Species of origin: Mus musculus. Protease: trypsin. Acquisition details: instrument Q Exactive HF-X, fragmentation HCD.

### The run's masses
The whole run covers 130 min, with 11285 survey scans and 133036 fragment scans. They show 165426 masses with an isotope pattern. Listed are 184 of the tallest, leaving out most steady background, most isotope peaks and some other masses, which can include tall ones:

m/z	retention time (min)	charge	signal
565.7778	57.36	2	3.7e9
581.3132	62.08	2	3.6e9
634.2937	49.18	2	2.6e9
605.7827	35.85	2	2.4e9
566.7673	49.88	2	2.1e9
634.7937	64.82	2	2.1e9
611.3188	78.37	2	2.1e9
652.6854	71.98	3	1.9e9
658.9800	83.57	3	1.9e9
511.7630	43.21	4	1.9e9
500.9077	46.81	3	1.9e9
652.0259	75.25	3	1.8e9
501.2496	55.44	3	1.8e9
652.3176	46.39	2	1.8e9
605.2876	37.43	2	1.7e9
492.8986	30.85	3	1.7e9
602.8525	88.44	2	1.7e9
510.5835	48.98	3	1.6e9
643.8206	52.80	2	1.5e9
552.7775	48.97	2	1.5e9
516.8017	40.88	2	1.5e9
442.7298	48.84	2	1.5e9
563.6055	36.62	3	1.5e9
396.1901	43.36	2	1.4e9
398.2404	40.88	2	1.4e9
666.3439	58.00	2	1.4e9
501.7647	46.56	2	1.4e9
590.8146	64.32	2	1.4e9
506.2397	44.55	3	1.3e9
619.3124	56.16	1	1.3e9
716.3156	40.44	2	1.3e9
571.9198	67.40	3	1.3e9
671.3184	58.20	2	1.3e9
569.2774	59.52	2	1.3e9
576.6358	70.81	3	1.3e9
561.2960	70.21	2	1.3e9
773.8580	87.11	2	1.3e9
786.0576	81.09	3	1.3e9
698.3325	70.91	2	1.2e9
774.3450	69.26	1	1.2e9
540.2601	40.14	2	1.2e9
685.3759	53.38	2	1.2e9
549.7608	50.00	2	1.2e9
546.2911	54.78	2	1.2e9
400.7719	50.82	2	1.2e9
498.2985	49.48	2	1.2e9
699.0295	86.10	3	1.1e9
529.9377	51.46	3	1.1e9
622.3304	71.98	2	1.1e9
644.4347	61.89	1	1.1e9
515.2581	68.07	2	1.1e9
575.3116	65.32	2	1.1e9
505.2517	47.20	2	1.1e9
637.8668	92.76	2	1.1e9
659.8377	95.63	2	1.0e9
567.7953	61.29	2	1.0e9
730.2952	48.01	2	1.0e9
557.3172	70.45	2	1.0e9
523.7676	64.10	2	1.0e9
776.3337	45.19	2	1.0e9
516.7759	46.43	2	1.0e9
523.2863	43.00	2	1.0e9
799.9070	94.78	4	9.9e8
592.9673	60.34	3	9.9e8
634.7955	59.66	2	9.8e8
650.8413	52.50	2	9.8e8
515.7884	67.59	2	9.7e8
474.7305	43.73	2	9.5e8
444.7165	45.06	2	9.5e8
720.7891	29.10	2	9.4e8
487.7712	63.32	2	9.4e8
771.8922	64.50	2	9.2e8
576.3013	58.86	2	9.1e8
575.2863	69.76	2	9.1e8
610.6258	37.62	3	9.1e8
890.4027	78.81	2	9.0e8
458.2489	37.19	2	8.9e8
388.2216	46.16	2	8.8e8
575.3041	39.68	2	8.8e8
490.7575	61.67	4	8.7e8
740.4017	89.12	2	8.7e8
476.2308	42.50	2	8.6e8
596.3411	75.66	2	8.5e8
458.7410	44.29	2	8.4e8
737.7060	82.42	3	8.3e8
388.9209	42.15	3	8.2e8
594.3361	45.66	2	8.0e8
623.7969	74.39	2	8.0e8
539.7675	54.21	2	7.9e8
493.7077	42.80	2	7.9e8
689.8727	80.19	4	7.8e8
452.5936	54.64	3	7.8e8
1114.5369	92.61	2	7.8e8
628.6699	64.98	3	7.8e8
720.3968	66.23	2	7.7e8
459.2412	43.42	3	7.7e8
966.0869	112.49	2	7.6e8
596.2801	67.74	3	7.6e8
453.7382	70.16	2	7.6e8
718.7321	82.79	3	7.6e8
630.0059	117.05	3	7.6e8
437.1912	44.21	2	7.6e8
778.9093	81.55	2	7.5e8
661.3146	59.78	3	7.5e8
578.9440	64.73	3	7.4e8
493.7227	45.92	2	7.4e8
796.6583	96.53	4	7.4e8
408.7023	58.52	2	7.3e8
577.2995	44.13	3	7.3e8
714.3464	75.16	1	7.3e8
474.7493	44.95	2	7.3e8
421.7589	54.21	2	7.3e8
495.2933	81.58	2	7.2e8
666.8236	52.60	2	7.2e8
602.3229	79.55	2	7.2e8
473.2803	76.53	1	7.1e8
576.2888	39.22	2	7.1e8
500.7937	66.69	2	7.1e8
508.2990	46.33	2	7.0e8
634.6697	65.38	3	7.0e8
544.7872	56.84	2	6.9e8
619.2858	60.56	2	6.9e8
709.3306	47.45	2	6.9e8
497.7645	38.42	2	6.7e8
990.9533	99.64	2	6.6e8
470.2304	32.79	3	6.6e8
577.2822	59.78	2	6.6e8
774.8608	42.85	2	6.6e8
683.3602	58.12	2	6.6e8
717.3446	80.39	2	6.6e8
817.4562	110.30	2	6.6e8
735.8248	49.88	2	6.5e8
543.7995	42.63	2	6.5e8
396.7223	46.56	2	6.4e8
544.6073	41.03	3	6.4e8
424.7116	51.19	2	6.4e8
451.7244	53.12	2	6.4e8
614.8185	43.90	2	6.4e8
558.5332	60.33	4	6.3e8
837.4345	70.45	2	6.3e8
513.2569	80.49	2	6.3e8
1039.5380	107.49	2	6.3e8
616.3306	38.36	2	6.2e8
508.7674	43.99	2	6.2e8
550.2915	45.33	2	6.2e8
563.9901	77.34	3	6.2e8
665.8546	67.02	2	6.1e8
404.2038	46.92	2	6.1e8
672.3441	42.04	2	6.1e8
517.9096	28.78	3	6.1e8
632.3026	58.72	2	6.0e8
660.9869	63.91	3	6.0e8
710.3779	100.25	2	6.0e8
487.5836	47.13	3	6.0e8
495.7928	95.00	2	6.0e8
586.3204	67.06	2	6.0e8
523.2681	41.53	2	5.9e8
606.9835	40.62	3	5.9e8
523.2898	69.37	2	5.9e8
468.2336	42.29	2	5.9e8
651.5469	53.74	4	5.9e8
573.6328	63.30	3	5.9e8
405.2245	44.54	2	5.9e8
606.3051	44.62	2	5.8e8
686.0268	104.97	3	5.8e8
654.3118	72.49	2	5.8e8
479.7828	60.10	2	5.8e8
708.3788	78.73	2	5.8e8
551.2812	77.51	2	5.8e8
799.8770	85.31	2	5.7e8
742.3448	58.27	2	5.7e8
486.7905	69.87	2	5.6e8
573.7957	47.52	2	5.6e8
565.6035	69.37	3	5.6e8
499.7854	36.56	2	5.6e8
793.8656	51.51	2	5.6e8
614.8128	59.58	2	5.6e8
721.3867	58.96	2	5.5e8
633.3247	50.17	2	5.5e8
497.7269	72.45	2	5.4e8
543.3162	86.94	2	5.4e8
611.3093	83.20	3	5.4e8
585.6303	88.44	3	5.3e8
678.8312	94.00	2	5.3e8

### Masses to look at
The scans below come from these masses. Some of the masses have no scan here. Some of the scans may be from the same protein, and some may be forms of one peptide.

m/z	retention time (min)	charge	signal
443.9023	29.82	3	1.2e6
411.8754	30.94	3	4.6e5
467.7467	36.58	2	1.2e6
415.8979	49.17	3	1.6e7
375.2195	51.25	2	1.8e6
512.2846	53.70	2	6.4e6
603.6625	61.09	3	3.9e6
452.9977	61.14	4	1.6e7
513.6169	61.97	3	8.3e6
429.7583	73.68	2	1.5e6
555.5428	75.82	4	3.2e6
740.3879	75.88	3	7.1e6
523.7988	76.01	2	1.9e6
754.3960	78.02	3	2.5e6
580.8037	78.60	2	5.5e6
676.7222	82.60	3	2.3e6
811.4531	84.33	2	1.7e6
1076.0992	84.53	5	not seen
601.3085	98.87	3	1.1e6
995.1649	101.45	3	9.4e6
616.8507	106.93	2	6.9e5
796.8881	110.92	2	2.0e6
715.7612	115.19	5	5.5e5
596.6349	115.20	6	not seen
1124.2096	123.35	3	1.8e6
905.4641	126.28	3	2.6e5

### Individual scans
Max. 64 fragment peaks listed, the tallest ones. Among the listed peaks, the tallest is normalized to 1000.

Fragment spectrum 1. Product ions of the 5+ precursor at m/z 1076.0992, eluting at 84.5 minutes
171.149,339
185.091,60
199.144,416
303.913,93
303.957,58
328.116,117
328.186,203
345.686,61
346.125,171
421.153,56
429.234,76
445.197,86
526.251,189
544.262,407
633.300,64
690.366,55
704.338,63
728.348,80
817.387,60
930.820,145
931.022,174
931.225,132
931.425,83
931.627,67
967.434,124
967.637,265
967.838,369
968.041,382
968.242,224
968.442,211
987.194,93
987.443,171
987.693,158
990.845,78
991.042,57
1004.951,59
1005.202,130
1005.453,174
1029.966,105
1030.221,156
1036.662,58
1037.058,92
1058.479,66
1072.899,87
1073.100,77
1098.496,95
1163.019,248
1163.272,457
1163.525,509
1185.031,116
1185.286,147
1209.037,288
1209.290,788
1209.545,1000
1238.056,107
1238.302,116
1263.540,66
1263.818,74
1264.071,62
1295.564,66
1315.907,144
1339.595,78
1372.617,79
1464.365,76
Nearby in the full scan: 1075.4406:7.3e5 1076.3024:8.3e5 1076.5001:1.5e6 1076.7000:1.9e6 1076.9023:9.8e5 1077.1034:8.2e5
Candidates: no peptide assigned

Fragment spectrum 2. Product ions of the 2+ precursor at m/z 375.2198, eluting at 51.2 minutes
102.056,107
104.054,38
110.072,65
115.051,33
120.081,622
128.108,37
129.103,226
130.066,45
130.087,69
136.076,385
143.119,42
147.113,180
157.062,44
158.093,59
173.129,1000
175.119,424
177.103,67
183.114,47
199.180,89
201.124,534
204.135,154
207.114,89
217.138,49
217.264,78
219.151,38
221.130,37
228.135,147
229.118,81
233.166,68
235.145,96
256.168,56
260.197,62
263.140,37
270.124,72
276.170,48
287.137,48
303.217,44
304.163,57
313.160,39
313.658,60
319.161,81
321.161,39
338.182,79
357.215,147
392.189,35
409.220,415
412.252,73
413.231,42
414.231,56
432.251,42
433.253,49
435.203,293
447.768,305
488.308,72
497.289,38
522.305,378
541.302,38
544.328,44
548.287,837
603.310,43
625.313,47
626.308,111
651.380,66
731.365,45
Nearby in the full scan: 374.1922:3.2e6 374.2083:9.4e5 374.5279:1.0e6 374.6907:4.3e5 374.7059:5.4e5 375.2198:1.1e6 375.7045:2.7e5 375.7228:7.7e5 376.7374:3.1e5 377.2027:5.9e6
Candidates:
- GGLIAYR, probability 99%
Source protein: Inositol polyphosphate 1-phosphatase (Inpp1, P49442)
Peak assignments: 115.051 b2 | 136.076 imm Y | 158.093 y1-17 | 175.119 y1 | 228.135 b3 | 338.182 y2 | 392.189 y3-17 | 409.220 y3 | 412.252 b5 | 522.305 y4

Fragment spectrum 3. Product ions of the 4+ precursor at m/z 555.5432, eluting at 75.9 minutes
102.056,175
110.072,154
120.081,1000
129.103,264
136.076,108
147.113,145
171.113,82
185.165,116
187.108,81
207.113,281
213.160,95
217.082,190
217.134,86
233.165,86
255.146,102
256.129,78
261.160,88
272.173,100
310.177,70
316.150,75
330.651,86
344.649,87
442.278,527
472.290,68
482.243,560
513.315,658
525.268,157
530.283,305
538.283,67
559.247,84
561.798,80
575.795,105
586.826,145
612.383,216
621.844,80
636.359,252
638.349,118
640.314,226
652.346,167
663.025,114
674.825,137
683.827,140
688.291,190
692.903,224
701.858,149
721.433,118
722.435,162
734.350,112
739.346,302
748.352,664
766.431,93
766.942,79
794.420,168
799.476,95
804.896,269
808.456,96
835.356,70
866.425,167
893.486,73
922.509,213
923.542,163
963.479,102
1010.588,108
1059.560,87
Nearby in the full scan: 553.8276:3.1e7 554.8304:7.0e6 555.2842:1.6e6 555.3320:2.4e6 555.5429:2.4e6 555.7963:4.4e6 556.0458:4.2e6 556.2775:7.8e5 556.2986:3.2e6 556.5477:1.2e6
Candidates:
- SDKNNEFIVIHNGIITNYK, probability 99%
Source protein: Glutamine--fructose-6-phosphate aminotransferase [isomerizing] 1 (Gfpt1, P47856)
Peak assignments: 102.056 imm E | 110.072 imm H | 120.081 imm F | 129.103 y1-18 | 136.076 imm Y | 147.113 y1 | 310.177 y2 | 344.649 b6^2+ | 525.268 y4 | 530.283 y9^2+ | 559.247 b5 | 586.826 y10^2+ | 636.359 y11^2+ | 638.349 y5 | 688.291 b6 | 692.903 y12^2+ | 766.431 y13^2+ | 808.456 y7 | 835.356 b7 | 922.509 y8 | 1059.560 y9

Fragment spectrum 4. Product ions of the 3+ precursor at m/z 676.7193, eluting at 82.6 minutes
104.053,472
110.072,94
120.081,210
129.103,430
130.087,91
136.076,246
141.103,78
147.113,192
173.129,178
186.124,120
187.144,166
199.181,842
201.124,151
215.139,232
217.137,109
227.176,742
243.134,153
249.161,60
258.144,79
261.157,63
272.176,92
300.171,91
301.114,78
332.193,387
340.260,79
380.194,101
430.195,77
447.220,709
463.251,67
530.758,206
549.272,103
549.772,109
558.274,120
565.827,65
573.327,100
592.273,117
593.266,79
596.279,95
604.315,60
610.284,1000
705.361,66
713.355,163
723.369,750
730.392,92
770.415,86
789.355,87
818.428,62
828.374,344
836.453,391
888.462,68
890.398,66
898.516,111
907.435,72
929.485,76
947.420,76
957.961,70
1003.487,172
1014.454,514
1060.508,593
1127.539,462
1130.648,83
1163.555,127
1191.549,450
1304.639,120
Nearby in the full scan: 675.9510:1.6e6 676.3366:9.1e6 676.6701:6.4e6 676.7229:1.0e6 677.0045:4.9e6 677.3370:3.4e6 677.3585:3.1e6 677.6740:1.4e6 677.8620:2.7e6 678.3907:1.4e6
Candidates:
- RLDQSIGKPSLFIPISEK, probability 60%
Source protein: Potassium voltage-gated channel subfamily KQT member 1 (Kcnq1, P97414), if the peptide is right
Peak assignments: 120.081 imm F | 129.103 y1-18 | 130.087 y1-17 | 147.113 y1 | 258.144 y2-18 | 565.827 y10^2+ | 573.327 y5 | 770.415 b7 | 898.516 b8 | 1130.648 y10
Apparently also in the isolation window: LIIWDSYTTNK [z=2] - 227.176 b2 | 261.157 y2 | 340.260 b3 | 463.251 y4 | 828.374 y7 | 1014.454 y8 | 1127.539 y9

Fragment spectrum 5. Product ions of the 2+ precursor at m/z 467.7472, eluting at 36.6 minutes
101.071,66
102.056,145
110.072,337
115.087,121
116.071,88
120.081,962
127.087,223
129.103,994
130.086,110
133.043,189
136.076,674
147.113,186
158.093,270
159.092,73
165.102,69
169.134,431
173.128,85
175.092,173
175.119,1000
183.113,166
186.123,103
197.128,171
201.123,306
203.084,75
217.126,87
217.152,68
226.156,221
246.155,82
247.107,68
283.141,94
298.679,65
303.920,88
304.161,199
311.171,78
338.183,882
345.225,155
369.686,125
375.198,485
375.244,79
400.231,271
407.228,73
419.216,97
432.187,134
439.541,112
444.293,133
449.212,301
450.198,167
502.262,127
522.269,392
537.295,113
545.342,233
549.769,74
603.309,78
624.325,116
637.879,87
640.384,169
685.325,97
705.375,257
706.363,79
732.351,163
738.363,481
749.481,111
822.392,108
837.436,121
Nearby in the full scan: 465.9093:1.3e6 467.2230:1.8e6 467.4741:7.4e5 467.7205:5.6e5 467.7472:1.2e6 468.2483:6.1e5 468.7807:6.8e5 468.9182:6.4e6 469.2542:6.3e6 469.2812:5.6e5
Candidates:
- PVNSHPQR, probability 99%
Source protein: Glutamine--fructose-6-phosphate aminotransferase [isomerizing] 1 (Gfpt1, P47856)
Peak assignments: 101.071 imm Q | 110.072 imm H | 158.093 y1-17 | 169.134 a2 | 175.119 y1 | 197.128 b2 | 311.171 b3 | 369.686 y6^2+ | 400.231 y3 | 419.216 y7^2+ | 537.295 y4 | 624.325 y5 | 738.363 y6 | 837.436 y7

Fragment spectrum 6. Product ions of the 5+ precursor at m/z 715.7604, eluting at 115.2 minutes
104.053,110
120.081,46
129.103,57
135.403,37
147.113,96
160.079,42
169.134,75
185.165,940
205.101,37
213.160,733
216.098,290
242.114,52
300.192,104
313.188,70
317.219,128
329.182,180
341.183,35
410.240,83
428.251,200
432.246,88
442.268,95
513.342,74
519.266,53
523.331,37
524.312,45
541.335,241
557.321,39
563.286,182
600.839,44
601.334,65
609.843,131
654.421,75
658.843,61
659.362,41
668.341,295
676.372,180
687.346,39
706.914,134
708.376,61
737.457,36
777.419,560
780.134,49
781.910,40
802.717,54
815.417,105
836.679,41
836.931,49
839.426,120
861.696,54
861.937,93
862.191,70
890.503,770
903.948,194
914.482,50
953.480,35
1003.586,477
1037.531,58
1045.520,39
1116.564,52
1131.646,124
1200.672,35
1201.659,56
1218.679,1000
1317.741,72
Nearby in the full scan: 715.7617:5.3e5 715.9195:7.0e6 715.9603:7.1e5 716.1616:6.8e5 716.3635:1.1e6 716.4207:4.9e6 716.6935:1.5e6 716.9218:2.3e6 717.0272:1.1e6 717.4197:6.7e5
Candidates:
- MTLLHFLAELC[+57.0215]ENDHPEVLKFPDELAHVEK, probability 60%
Source protein: Protein diaphanous homolog 1 (Diaph1, O08808), if the peptide is right
Peak assignments: 104.053 imm M | 120.081 imm F | 129.103 y1-18 | 147.113 y1 | 205.101 a2 | 519.266 y9^2+ | 668.341 y17^3+ | 802.717 y20^3+ | 1037.531 y9
Apparently also in the isolation window: SGPVEDFVSLAMVGGHLEFR [z=3] - 242.114 b3 | 341.183 b4 | 815.417 y7 | 914.482 y8 | 1045.520 y9 | 1116.564 y10

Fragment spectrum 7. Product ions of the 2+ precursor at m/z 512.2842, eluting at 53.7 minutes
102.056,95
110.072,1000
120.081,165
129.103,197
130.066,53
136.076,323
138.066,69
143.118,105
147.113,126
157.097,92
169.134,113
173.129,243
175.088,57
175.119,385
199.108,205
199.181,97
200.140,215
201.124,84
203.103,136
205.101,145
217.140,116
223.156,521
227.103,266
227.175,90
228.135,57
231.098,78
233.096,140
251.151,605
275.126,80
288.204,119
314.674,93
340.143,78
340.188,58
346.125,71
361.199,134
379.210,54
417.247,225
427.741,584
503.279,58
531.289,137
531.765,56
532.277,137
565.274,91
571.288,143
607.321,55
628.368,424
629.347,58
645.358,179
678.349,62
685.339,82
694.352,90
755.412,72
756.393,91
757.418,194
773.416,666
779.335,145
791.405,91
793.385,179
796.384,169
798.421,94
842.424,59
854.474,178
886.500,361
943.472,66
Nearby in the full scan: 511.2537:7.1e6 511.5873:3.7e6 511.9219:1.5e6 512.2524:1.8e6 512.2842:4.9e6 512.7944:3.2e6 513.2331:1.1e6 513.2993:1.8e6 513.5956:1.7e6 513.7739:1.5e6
Candidates:
- HLQIDIER, probability 99%
Source protein: Protein diaphanous homolog 1 (Diaph1, O08808)
Peak assignments: 102.056 imm E | 110.072 imm H | 175.119 y1 | 223.156 a2 | 251.151 b2 | 361.199 b3-18 | 379.210 b3 | 417.247 y3 | 503.279 p-18^2+ | 532.277 y4 | 607.321 b5 | 645.358 y5 | 755.412 y6-18 | 756.393 y6-17 | 773.416 y6 | 886.500 y7

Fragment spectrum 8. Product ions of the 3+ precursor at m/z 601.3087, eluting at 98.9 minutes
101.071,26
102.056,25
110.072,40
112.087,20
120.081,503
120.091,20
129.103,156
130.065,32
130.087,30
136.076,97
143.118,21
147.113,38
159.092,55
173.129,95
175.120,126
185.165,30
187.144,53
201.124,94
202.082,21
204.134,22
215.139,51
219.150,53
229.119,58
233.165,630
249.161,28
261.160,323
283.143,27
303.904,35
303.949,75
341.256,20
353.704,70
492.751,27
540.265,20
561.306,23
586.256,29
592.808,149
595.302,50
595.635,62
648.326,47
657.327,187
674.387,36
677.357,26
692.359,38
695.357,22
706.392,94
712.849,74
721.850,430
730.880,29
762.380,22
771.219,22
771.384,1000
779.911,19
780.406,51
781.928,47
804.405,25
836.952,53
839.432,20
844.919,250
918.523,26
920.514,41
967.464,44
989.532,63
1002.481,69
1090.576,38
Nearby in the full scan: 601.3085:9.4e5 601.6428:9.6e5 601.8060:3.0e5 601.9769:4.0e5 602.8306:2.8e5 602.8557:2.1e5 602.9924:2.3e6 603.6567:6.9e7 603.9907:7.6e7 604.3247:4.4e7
Candidates:
- LFVEESIYDEFVRR, probability 99%
Source protein: Aldehyde dehydrogenase, cytosolic 1 (Aldh1a7, O35945)
Peak assignments: 102.056 imm E | 112.087 imm R-17 | 120.081 imm F | 136.076 imm Y | 173.129 internal SI-28 | 175.120 y1 | 201.124 internal SI | 229.119 internal VE | 233.165 a2 | 261.160 b2 | 353.704 y5^2+ | 492.751 y7^2+ | 592.808 y9^2+ | 595.302 p-18^3+ | 595.635 p-17^3+ | 648.326 y10-18^2+ | 657.327 y10^2+ | 712.849 y11-18^2+ | 721.850 y11^2+ | 762.380 y12-18^2+ | 771.384 y12^2+ | 804.405 y6-17 | 844.919 y13^2+ | 967.464 y7-17

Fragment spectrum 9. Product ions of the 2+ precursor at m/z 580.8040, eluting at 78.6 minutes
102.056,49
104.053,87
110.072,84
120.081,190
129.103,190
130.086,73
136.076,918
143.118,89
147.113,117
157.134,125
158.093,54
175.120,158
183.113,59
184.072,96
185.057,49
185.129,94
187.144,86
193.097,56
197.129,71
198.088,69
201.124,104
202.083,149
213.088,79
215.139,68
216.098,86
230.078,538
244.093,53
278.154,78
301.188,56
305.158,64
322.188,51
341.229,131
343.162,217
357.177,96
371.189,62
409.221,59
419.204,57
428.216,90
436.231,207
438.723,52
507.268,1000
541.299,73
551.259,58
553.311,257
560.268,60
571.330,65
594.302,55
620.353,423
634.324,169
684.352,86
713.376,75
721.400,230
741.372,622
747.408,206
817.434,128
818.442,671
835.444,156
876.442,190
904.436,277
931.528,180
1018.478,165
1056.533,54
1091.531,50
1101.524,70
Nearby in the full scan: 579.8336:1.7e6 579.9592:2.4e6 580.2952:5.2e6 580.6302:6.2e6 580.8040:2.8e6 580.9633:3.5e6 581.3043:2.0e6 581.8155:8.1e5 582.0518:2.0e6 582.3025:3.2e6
Candidates:
- NDIAINELMK, probability 99%
Source protein: 26S proteasome non-ATPase regulatory subunit 7 (Psmd7, P26516)
Peak assignments: 102.056 imm E | 104.053 imm M | 129.103 y1-18 | 130.086 y1-17 | 147.113 y1 | 202.083 a2 | 230.078 b2 | 278.154 y2 | 343.162 b3 | 357.177 internal INE | 428.216 internal AINE | 634.324 y5 | 747.408 y6 | 818.442 y7 | 931.528 y8
Apparently also in the isolation window: ALRPDMGYNTLANFR [z=3] - 175.120 y1 | 185.129 b2 | 322.188 y2 | 341.229 b3 | 436.231 y3 | 507.268 y4 | 553.311 b5 | 620.353 y5 | 684.352 b6 | 721.400 y6 | 741.372 b7 | 835.444 y7 | 904.436 b8 | 1018.478 b9

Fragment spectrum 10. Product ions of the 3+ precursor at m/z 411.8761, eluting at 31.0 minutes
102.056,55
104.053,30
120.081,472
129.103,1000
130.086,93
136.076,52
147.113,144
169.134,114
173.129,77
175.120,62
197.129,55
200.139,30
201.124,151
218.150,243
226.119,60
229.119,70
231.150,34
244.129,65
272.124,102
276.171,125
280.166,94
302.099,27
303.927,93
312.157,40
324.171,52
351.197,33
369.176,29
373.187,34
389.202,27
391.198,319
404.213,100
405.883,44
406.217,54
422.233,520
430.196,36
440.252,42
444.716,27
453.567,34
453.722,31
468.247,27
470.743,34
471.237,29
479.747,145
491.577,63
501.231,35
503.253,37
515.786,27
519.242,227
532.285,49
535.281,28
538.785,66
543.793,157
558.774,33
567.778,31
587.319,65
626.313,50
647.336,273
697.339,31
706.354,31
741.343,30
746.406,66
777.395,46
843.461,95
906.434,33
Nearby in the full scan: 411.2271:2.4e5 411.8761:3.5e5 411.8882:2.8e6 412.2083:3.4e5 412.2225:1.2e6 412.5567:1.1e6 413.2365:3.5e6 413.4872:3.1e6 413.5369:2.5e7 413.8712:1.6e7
Candidates:
- VEVEAGKENMK, probability 90%
Source protein: Metal transporter CNNM4 (Cnnm4, Q69ZF7)
Peak assignments: 102.056 imm E | 104.053 imm M | 129.103 y1-18 | 130.086 y1-17 | 147.113 y1 | 201.124 a2 | 229.119 b2 | 389.202 y7^2+ | 444.716 y8-18^2+ | 453.722 y8^2+ | 503.253 y9^2+ | 558.774 y10-18^2+ | 567.778 y10^2+ | 706.354 y6 | 777.395 y7 | 906.434 y8
Apparently also in the isolation window: FKDPVKDGEAK [z=3] - 218.150 y2 | 276.171 b2 | 391.198 b3 | 404.213 y4 | 519.242 y5 | 587.319 b5 | 647.336 y6 | 746.406 y7 | 843.461 y8

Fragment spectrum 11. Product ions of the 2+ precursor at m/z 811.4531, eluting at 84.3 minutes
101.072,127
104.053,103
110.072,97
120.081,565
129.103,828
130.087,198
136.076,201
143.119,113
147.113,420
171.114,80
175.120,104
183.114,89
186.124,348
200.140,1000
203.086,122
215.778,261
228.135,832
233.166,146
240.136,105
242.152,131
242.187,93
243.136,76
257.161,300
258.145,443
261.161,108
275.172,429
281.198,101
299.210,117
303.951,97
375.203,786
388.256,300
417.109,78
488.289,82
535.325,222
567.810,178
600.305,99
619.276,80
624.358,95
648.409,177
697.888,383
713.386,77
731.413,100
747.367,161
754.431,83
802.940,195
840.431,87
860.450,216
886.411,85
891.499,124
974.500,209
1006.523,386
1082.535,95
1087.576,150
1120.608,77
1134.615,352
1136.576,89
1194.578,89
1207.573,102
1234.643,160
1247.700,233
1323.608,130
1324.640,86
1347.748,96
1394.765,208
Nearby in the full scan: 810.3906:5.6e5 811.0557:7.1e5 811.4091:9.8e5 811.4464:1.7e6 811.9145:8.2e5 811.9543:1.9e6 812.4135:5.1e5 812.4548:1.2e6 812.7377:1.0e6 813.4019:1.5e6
Candidates:
- NIFLKDQDIFIQK, probability 99%
Source protein: Biliverdin reductase A (Blvra, Q9CY64)
Peak assignments: 101.072 imm Q | 120.081 imm F | 129.103 y1-18 | 130.087 y1-17 | 147.113 y1 | 200.140 a2 | 228.135 b2 | 233.166 internal IF-28 | 242.152 internal IQ | 242.187 internal LK | 257.161 y2-18 | 258.145 y2-17 | 261.161 internal IF | 275.172 y2 | 375.203 b3 | 388.256 y3 | 488.289 b4 | 535.325 y4 | 567.810 y9^2+ | 624.358 y10^2+ | 648.409 y5 | 697.888 y11^2+ | 731.413 b6 | 754.431 y12^2+ | 802.940 p-17^2+ | 891.499 y7 | 974.500 b8 | 1006.523 y8 | 1087.576 b9 | 1134.615 y9 | 1234.643 b10 | 1247.700 y10 | 1394.765 y11

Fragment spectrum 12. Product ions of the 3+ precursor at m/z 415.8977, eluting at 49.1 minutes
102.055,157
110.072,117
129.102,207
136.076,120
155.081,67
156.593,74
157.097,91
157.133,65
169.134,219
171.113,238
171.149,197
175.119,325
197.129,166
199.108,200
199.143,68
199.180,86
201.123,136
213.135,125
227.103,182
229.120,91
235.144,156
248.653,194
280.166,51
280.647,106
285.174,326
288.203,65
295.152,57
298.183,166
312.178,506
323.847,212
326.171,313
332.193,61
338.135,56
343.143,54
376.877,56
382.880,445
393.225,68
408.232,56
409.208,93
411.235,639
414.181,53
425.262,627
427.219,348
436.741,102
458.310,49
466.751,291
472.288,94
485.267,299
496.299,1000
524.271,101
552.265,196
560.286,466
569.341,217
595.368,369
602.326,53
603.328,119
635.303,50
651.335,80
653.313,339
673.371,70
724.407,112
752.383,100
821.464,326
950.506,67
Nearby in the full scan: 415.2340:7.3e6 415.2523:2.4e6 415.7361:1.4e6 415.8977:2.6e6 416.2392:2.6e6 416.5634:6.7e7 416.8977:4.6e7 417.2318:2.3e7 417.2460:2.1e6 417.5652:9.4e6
Candidates:
- VPVQNDVTVFK, probability 55%
- SKPSSRAASPTR as its M+1 isotope, probability 5%
Another sequence also explains some of the peaks.
Source protein: 480-kDa ankyrinG (Ank3, W6PPR4), if the peptide is right
Peak assignments for the first candidate: 129.102 y1-18 | 169.134 a2 | 197.129 b2 | 466.751 y8-18^2+ | 635.303 b6-18 | 653.313 b6 | 752.383 b7 | 950.506 y8
Apparently also in the isolation window: TPVEPEVAIHR [z=3] - 175.119 y1 | 199.108 b2 | 312.178 y2 | 425.262 y3 | 427.219 b4 | 496.299 y4 | 524.271 b5 | 595.368 y5 | 724.407 y6 | 821.464 y7

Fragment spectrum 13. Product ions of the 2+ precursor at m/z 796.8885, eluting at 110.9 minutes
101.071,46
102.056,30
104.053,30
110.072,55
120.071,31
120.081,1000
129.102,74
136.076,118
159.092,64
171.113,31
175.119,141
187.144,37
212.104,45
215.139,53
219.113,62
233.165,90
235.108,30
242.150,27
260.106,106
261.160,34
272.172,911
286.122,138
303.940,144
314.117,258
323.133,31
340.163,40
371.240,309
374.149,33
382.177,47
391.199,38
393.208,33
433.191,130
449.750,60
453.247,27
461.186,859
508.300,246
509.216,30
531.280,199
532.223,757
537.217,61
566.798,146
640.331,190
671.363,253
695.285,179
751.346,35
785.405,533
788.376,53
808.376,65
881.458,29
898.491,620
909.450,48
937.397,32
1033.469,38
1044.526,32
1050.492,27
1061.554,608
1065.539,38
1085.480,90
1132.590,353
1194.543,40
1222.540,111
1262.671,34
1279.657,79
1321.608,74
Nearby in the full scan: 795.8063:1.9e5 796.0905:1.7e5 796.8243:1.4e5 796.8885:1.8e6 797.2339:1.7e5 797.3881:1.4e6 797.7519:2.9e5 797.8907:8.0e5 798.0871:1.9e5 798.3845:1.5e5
Candidates:
- C[+39.9949]GIFAYLNYHVPR, probability 70%
Source protein: Glutamine--fructose-6-phosphate aminotransferase [isomerizing] 1 (Gfpt1, P47856), if the peptide is right
Peak assignments: 110.072 imm H | 120.081 imm F | 136.076 imm Y | 171.113 internal GI | 175.119 y1 | 219.113 internal FA | 233.165 internal IF-28 | 235.108 internal AY | 261.160 internal IF | 272.172 y2 | 286.122 a3 | 314.117 b3 | 371.240 y3 | 382.177 internal FAY | 391.199 internal YLN | 393.208 y6^2+ | 433.191 a4 | 449.750 y7^2+ | 461.186 b4 | 508.300 y4 | 531.280 y8^2+ | 532.223 b5 | 566.798 y9^2+ | 640.331 y10^2+ | 671.363 y5 | 695.285 b6 | 785.405 y6 | 788.376 p-17^2+ | 808.376 b7 | 881.458 y7-17 | 898.491 y7 | 1044.526 y8-17 | 1061.554 y8 | 1085.480 b9 | 1132.590 y9 | 1194.543 a10 | 1222.540 b10 | 1279.657 y10 | 1321.608 b11

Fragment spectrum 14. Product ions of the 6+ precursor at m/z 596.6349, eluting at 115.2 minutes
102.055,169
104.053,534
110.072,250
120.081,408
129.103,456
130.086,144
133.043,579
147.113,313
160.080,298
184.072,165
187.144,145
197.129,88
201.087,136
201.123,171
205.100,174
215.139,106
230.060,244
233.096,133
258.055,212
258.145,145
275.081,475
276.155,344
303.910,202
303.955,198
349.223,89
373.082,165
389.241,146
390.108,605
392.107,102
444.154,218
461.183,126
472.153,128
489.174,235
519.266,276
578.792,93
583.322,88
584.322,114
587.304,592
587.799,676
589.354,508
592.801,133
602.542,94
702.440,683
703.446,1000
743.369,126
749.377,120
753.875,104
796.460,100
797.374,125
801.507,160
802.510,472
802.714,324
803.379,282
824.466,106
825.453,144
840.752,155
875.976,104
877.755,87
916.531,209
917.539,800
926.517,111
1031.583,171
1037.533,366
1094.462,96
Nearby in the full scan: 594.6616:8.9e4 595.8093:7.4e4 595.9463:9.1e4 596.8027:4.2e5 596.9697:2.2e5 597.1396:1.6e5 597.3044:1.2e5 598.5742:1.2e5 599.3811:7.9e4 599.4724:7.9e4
Candidates:
- MTLLHFLAELC[+57.0215]ENDHPEVLKFPDELAHVEK, probability 90%
Source protein: Protein diaphanous homolog 1 (Diaph1, O08808)
Peak assignments: 102.055 imm E | 104.053 imm M | 110.072 imm H | 120.081 imm F | 129.103 y1-18 | 130.086 y1-17 | 133.043 imm C(cam) | 147.113 y1 | 205.100 a2 | 233.096 b2 | 258.145 y2-18 | 276.155 y2 | 519.266 y9^2+ | 583.322 y5 | 584.322 y15^3+ | 592.801 y10^2+ | 749.377 y19^3+ | 802.714 y20^3+ | 825.453 y7 | 875.976 y15^2+ | 1037.533 y9

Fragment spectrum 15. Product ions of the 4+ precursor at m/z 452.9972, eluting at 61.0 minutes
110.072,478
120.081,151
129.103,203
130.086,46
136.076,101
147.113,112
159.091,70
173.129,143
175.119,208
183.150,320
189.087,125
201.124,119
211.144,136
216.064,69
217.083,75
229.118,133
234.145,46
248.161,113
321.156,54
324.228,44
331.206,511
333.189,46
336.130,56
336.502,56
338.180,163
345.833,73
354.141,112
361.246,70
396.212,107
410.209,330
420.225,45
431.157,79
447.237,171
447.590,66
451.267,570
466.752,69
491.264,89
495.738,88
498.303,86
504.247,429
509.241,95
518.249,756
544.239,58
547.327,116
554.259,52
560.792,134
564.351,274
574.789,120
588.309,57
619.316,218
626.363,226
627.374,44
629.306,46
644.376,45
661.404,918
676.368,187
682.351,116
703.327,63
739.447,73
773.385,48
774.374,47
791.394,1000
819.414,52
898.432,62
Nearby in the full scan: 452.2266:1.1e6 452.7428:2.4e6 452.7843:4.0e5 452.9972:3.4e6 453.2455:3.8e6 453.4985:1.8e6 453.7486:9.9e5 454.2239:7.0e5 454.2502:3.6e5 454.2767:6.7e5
Candidates:
- SEHKLSTDHIPILYR, probability 99%
Source protein: Glutamine--fructose-6-phosphate aminotransferase [isomerizing] 1 (Gfpt1, P47856)
Peak assignments: 110.072 imm H | 136.076 imm Y | 173.129 internal LS-28 | 175.119 y1 | 183.150 internal IP-28 | 189.087 a2 | 201.124 internal LS | 211.144 internal IP | 217.083 b2 | 321.156 y2-17 | 324.228 internal IPI | 331.206 y5^2+ | 336.130 b3-18 | 338.180 y2 | 345.833 b9^3+ | 354.141 b3 | 451.267 y3 | 491.264 b13^3+ | 509.241 b9-18^2+ | 518.249 b9^2+ | 547.327 y4-17 | 564.351 y4 | 574.789 b10^2+ | 644.376 y5-17 | 661.404 y5 | 682.351 b6 | 898.432 b8

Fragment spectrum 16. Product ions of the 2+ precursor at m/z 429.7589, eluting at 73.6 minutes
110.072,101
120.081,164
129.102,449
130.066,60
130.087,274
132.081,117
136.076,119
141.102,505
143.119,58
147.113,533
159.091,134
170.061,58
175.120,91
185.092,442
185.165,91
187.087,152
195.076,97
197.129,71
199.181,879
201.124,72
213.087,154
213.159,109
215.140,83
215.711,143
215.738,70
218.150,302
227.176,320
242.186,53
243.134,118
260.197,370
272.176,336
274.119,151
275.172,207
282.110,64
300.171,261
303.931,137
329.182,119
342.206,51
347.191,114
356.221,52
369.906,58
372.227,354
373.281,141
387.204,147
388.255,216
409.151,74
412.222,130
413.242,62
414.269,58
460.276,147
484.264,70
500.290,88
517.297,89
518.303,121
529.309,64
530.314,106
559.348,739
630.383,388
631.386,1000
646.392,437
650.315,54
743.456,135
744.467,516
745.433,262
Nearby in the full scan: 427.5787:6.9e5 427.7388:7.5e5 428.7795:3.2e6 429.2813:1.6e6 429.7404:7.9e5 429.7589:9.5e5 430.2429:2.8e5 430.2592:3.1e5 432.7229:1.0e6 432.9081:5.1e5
Candidates:
- LWVIEAK, probability 99%
Source protein: Disabled homolog 2-interacting protein (Dab2ip, Q3UHC7)
Peak assignments: 129.102 y1-18 | 130.087 y1-17 | 147.113 y1 | 159.091 imm W | 201.124 y2-17 | 218.150 y2 | 272.176 a2 | 300.171 b2 | 329.182 y3-18 | 342.206 internal VIE | 347.191 y3 | 413.242 internal VIEA | 460.276 y4 | 559.348 y5 | 745.433 y6

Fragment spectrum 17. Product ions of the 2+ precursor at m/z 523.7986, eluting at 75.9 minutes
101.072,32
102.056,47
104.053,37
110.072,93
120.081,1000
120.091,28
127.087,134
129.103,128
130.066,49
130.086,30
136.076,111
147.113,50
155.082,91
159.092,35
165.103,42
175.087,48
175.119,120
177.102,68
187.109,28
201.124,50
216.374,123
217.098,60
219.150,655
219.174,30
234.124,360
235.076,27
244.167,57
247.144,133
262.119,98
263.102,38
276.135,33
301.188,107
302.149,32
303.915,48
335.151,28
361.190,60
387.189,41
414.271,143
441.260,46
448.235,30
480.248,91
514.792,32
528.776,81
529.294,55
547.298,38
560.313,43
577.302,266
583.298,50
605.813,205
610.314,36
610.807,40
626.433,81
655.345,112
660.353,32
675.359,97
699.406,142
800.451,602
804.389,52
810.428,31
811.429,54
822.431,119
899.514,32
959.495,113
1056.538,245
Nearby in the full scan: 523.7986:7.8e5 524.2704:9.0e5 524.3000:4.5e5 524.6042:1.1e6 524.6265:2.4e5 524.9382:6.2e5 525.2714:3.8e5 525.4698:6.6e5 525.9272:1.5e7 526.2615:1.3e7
Candidates:
- FVTGLDIGPK, probability 99%
Source protein: Integrin alpha-2 (Itga2, Q62469)
Peak assignments: 120.081 imm F | 127.087 internal GP-28 | 129.103 y1-18 | 130.086 y1-17 | 147.113 y1 | 155.082 internal GP | 201.124 internal VT | 219.150 a2 | 244.167 y2 | 247.144 b2 | 301.188 y3 | 387.189 internal TGLD | 414.271 y4 | 441.260 y9-18^2+ | 514.792 p-18^2+ | 529.294 y5 | 699.406 y7 | 800.451 y8 | 899.514 y9
Apparently also in the isolation window: NFVGPPHFQVIC[+57.0215]R [z=3] - 175.119 y1 | 262.119 b2 | 335.151 y2 | 361.190 b3 | 448.235 y3 | 547.298 y4 | 675.359 y5 | 822.431 y6 | 1056.538 y8

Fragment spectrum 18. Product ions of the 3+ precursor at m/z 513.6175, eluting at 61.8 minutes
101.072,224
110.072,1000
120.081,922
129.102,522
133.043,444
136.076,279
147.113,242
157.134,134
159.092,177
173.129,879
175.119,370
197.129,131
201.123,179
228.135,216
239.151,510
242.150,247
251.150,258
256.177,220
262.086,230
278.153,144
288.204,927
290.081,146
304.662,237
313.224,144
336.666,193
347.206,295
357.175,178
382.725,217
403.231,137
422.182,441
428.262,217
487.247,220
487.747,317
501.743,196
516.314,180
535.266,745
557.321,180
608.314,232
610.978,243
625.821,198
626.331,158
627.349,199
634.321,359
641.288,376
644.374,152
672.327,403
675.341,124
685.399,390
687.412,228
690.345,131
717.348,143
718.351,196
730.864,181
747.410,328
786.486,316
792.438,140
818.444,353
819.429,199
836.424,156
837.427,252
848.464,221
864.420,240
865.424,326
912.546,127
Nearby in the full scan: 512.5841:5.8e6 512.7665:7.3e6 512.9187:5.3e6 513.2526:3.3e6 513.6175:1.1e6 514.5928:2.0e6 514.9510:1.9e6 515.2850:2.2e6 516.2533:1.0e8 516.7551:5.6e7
Relative to scan 9, this peptide measures about 378.24 Da heavier. Shared peaks include that scan's y1, y2, y5, y6 and y7. Shifted by that mass: that scan's b2 to 608.314 (b5 here).
Candidates:
- LHKNDIAINELMK, probability 99%
Source protein: 26S proteasome non-ATPase regulatory subunit 7 (Psmd7, P26516)
Peak assignments: 110.072 imm H | 129.102 y1-18 | 147.113 y1 | 251.150 b2 | 278.153 y2 | 304.662 b5^2+ | 608.314 b5 | 634.321 y5 | 747.410 y6 | 792.438 b7 | 818.444 y7
Apparently also in the isolation window: VRPGFC[+57.0215]FHLC[+57.0215]SR [z=3] - 175.119 y1 | 256.177 b2 | 422.182 y3 | 535.266 y4 | 557.321 b5 | 672.327 y5 | 717.348 b6 | 864.420 b7

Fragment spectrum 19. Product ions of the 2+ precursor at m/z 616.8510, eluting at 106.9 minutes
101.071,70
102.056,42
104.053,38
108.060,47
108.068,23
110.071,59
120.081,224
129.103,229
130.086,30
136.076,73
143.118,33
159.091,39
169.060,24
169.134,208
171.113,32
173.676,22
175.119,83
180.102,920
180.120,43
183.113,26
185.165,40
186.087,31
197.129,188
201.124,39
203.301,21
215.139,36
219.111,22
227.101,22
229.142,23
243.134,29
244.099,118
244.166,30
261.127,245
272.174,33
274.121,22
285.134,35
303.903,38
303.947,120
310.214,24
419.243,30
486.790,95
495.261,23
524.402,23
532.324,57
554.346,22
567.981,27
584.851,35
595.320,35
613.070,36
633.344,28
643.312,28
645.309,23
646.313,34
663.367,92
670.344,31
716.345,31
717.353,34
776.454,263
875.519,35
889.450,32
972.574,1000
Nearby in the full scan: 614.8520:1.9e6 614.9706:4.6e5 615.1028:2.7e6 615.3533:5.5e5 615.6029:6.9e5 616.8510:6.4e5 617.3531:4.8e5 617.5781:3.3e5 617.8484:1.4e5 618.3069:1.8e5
Candidates:
- LM[+15.9949]PVIMIIMR, probability 99%
Source protein: Glutamine--fructose-6-phosphate aminotransferase [isomerizing] 1 (Gfpt1, P47856)
Peak assignments: 104.053 imm M | 175.119 y1 | 197.129 b2-64 | 261.127 b2 | 310.214 internal PVI | 419.243 y3 | 486.790 y8^2+ | 532.324 y4 | 584.851 p-64^2+ | 663.367 y5 | 776.454 y6 | 875.519 y7 | 972.574 y8

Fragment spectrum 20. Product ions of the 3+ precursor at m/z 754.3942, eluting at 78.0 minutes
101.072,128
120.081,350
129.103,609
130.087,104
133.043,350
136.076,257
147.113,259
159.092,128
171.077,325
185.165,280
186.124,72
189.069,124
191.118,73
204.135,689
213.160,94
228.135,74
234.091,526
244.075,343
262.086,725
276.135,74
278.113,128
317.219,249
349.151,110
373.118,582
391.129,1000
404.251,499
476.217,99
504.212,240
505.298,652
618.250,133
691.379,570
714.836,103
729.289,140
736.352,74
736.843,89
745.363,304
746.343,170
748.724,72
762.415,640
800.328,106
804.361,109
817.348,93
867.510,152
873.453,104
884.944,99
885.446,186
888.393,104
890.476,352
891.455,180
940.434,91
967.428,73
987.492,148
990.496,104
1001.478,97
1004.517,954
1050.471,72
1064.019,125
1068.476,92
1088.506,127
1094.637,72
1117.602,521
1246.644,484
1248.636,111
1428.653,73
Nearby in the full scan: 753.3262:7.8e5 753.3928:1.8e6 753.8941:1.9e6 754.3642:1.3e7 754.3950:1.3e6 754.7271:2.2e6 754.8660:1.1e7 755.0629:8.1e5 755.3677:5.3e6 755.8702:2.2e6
Candidates:
- GRVNFDDYTVNLGGLKDHIK, probability 90%
Source protein: Glutamine--fructose-6-phosphate aminotransferase [isomerizing] 1 (Gfpt1, P47856)
Peak assignments: 120.081 imm F | 129.103 y1-18 | 130.087 y1-17 | 136.076 imm Y | 147.113 y1 | 746.343 b14-17^2+ | 748.724 p-17^3+ | 804.361 b7 | 867.510 y8 | 967.428 b8 | 1001.478 b18^2+ | 1050.471 b9-18 | 1068.476 b9 | 1094.637 y10
Apparently also in the isolation window: C[+57.0215]TELNQAWTSLGK [z=2] - 204.135 y2 | 262.086 b2 | 317.219 y3 | 391.129 b3 | 404.251 y4 | 504.212 b4 | 505.298 y5 | 691.379 y6 | 762.415 y7 | 817.348 b7 | 890.476 y8 | 1004.517 y9 | 1117.602 y10 | 1246.644 y11

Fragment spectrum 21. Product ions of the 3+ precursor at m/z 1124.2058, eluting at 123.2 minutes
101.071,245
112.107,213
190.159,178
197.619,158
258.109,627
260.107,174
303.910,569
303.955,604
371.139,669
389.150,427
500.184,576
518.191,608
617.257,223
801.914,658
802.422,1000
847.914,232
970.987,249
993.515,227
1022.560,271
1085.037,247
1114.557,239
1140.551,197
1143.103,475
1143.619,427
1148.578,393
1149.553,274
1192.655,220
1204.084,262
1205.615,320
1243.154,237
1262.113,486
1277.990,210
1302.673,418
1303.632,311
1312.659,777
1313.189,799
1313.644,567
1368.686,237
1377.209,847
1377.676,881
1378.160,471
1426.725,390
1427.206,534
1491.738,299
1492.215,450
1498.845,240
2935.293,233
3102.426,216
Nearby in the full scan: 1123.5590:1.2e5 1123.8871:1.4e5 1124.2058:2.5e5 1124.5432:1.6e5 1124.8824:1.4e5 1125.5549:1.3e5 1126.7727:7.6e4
Candidates:
- EMQEVETNLQEVVFDYLHATAYQN[+0.9840]TALGR, probability 45%
- EMQEVETNLQEVVFDYLHATAYQ[+0.9840]NTALGR, probability 10%
The peaks do not settle the modification site.
Source protein: Mitochondrial-processing peptidase subunit beta (Pmpcb, Q9CXT8), if the peptide is right
Peak assignments for the first candidate: 101.071 imm Q | 371.139 b3-18 | 389.150 b3 | 500.184 b4-18 | 518.191 b4 | 617.257 b5 | 847.914 y15^2+ | 970.987 y17^2+ | 1085.037 y19^2+ | 1140.551 y20-17^2+ | 1148.578 y11-18 | 1149.553 y11-17 | 1205.615 y21^2+ | 1303.632 y12 | 1368.686 y24-18^2+ | 1377.676 y24^2+ | 1427.206 y25^2+ | 1491.738 y26^2+

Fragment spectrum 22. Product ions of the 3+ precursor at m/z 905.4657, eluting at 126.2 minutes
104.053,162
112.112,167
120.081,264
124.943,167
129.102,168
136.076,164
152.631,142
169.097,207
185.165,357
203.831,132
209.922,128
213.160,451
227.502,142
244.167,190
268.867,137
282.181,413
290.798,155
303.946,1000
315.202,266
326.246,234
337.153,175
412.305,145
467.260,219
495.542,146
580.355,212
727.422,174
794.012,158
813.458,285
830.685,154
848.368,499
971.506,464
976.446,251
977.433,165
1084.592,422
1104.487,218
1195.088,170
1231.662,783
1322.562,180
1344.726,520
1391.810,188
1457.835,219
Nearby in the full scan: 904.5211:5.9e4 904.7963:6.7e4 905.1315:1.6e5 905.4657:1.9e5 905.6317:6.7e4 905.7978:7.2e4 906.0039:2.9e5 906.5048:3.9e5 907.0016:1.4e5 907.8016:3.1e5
Candidates:
- LVIITDMLHQLLSMQQGGPTC[+57.0215]NSR as its M+2 isotope, probability 90%
Source protein: Potassium voltage-gated channel subfamily KQT member 1 (Kcnq1, P97414)
Peak assignments: 104.053 imm M | 185.165 a2 | 213.160 b2 | 326.246 b3 | 848.368 y8 | 1104.487 y10 | 1322.562 y12

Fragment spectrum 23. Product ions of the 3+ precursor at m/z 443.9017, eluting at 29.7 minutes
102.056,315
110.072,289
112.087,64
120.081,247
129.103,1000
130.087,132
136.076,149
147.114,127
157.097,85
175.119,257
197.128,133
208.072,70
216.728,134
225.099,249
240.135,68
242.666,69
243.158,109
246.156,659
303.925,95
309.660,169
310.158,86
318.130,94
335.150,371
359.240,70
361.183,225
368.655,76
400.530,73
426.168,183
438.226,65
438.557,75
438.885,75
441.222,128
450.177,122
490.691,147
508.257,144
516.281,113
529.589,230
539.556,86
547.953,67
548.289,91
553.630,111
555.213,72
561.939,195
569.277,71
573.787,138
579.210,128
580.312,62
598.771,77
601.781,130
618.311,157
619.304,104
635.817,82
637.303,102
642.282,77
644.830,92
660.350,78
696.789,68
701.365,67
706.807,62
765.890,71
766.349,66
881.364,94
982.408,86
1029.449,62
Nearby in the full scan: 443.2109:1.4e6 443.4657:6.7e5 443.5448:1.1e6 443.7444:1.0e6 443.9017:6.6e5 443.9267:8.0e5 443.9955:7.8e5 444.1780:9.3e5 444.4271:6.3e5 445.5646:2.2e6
Candidates:
- KQLYEVQHER, probability 90%
Source protein: 2'-5'-oligoadenylate synthase 1A (Oas1a, P11928)
Peak assignments: 102.056 imm E | 110.072 imm H | 112.087 imm R-17 | 136.076 imm Y | 175.119 y1 | 240.135 b2-17 | 438.226 p-17^3+ | 438.557 p-17^3+ M+1 | 441.222 y3 | 516.281 b4-17 | 569.277 y4

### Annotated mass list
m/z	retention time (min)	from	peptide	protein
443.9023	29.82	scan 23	KQLYEVQHER	Oas1a
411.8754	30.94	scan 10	VEVEAGKENMK	Cnnm4
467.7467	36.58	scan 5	PVNSHPQR	Gfpt1
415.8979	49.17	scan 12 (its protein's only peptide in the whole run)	VPVQNDVTVFK (uncertain)	Ank3, if the peptide is right (rests on one peptide)
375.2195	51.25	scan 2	GGLIAYR	Inpp1
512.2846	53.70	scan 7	HLQIDIER	Diaph1
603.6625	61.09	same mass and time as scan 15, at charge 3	SEHKLSTDHIPILYR	Gfpt1
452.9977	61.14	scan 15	SEHKLSTDHIPILYR	Gfpt1
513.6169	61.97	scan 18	LHKNDIAINELMK	Psmd7
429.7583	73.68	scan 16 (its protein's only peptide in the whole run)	LWVIEAK	Dab2ip (rests on one peptide)
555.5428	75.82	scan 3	SDKNNEFIVIHNGIITNYK	Gfpt1
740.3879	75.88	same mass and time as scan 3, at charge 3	SDKNNEFIVIHNGIITNYK	Gfpt1
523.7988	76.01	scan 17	FVTGLDIGPK	Itga2
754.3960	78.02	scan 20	GRVNFDDYTVNLGGLKDHIK	Gfpt1
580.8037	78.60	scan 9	NDIAINELMK	Psmd7
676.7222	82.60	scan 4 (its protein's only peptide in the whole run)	RLDQSIGKPSLFIPISEK (uncertain)	Kcnq1, if the peptide is right (rests on one peptide)
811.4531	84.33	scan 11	NIFLKDQDIFIQK	Blvra
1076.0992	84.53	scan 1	unknown	-
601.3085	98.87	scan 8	LFVEESIYDEFVRR	Aldh1a7
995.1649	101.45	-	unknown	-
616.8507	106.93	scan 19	LM[+15.9949]PVIMIIMR	Gfpt1
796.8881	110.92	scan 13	C[+39.9949]GIFAYLNYHVPR (uncertain)	Gfpt1, if the peptide is right
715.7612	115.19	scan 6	MTLLHFLAELC[+57.0215]ENDHPEVLKFPDELAHVEK (uncertain)	Diaph1, if the peptide is right
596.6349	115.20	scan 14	MTLLHFLAELC[+57.0215]ENDHPEVLKFPDELAHVEK	Diaph1
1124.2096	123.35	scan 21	EMQEVETNLQEVVFDYLHATAYQN[+0.9840]TALGR (only a guess)	Pmpcb, if the peptide is right
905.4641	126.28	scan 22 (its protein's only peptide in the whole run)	LVIITDMLHQLLSMQQGGPTC[+57.0215]NSR as its M+2 isotope	Kcnq1 (rests on one peptide)

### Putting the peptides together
- Scans 3, 5, 15, 19 and 20: 5 peptides of Glutamine--fructose-6-phosphate aminotransferase [isomerizing] 1 (Gfpt1, P47856). These scans cover residues 104-130, 213-227, 358-377 and 602-611 of its 697 residues. Scan 13 may belong here too.
- Scans 7 and 14: 2 peptides of Protein diaphanous homolog 1 (Diaph1, O08808). These scans cover residues 447-454 and 1000-1029 of its 1255 residues. Scan 6 may belong here too.
- Scans 9 and 18: 2 peptides of 26S proteasome non-ATPase regulatory subunit 7 (Psmd7, P26516). These scans cover residues 101-113 of its 321 residues.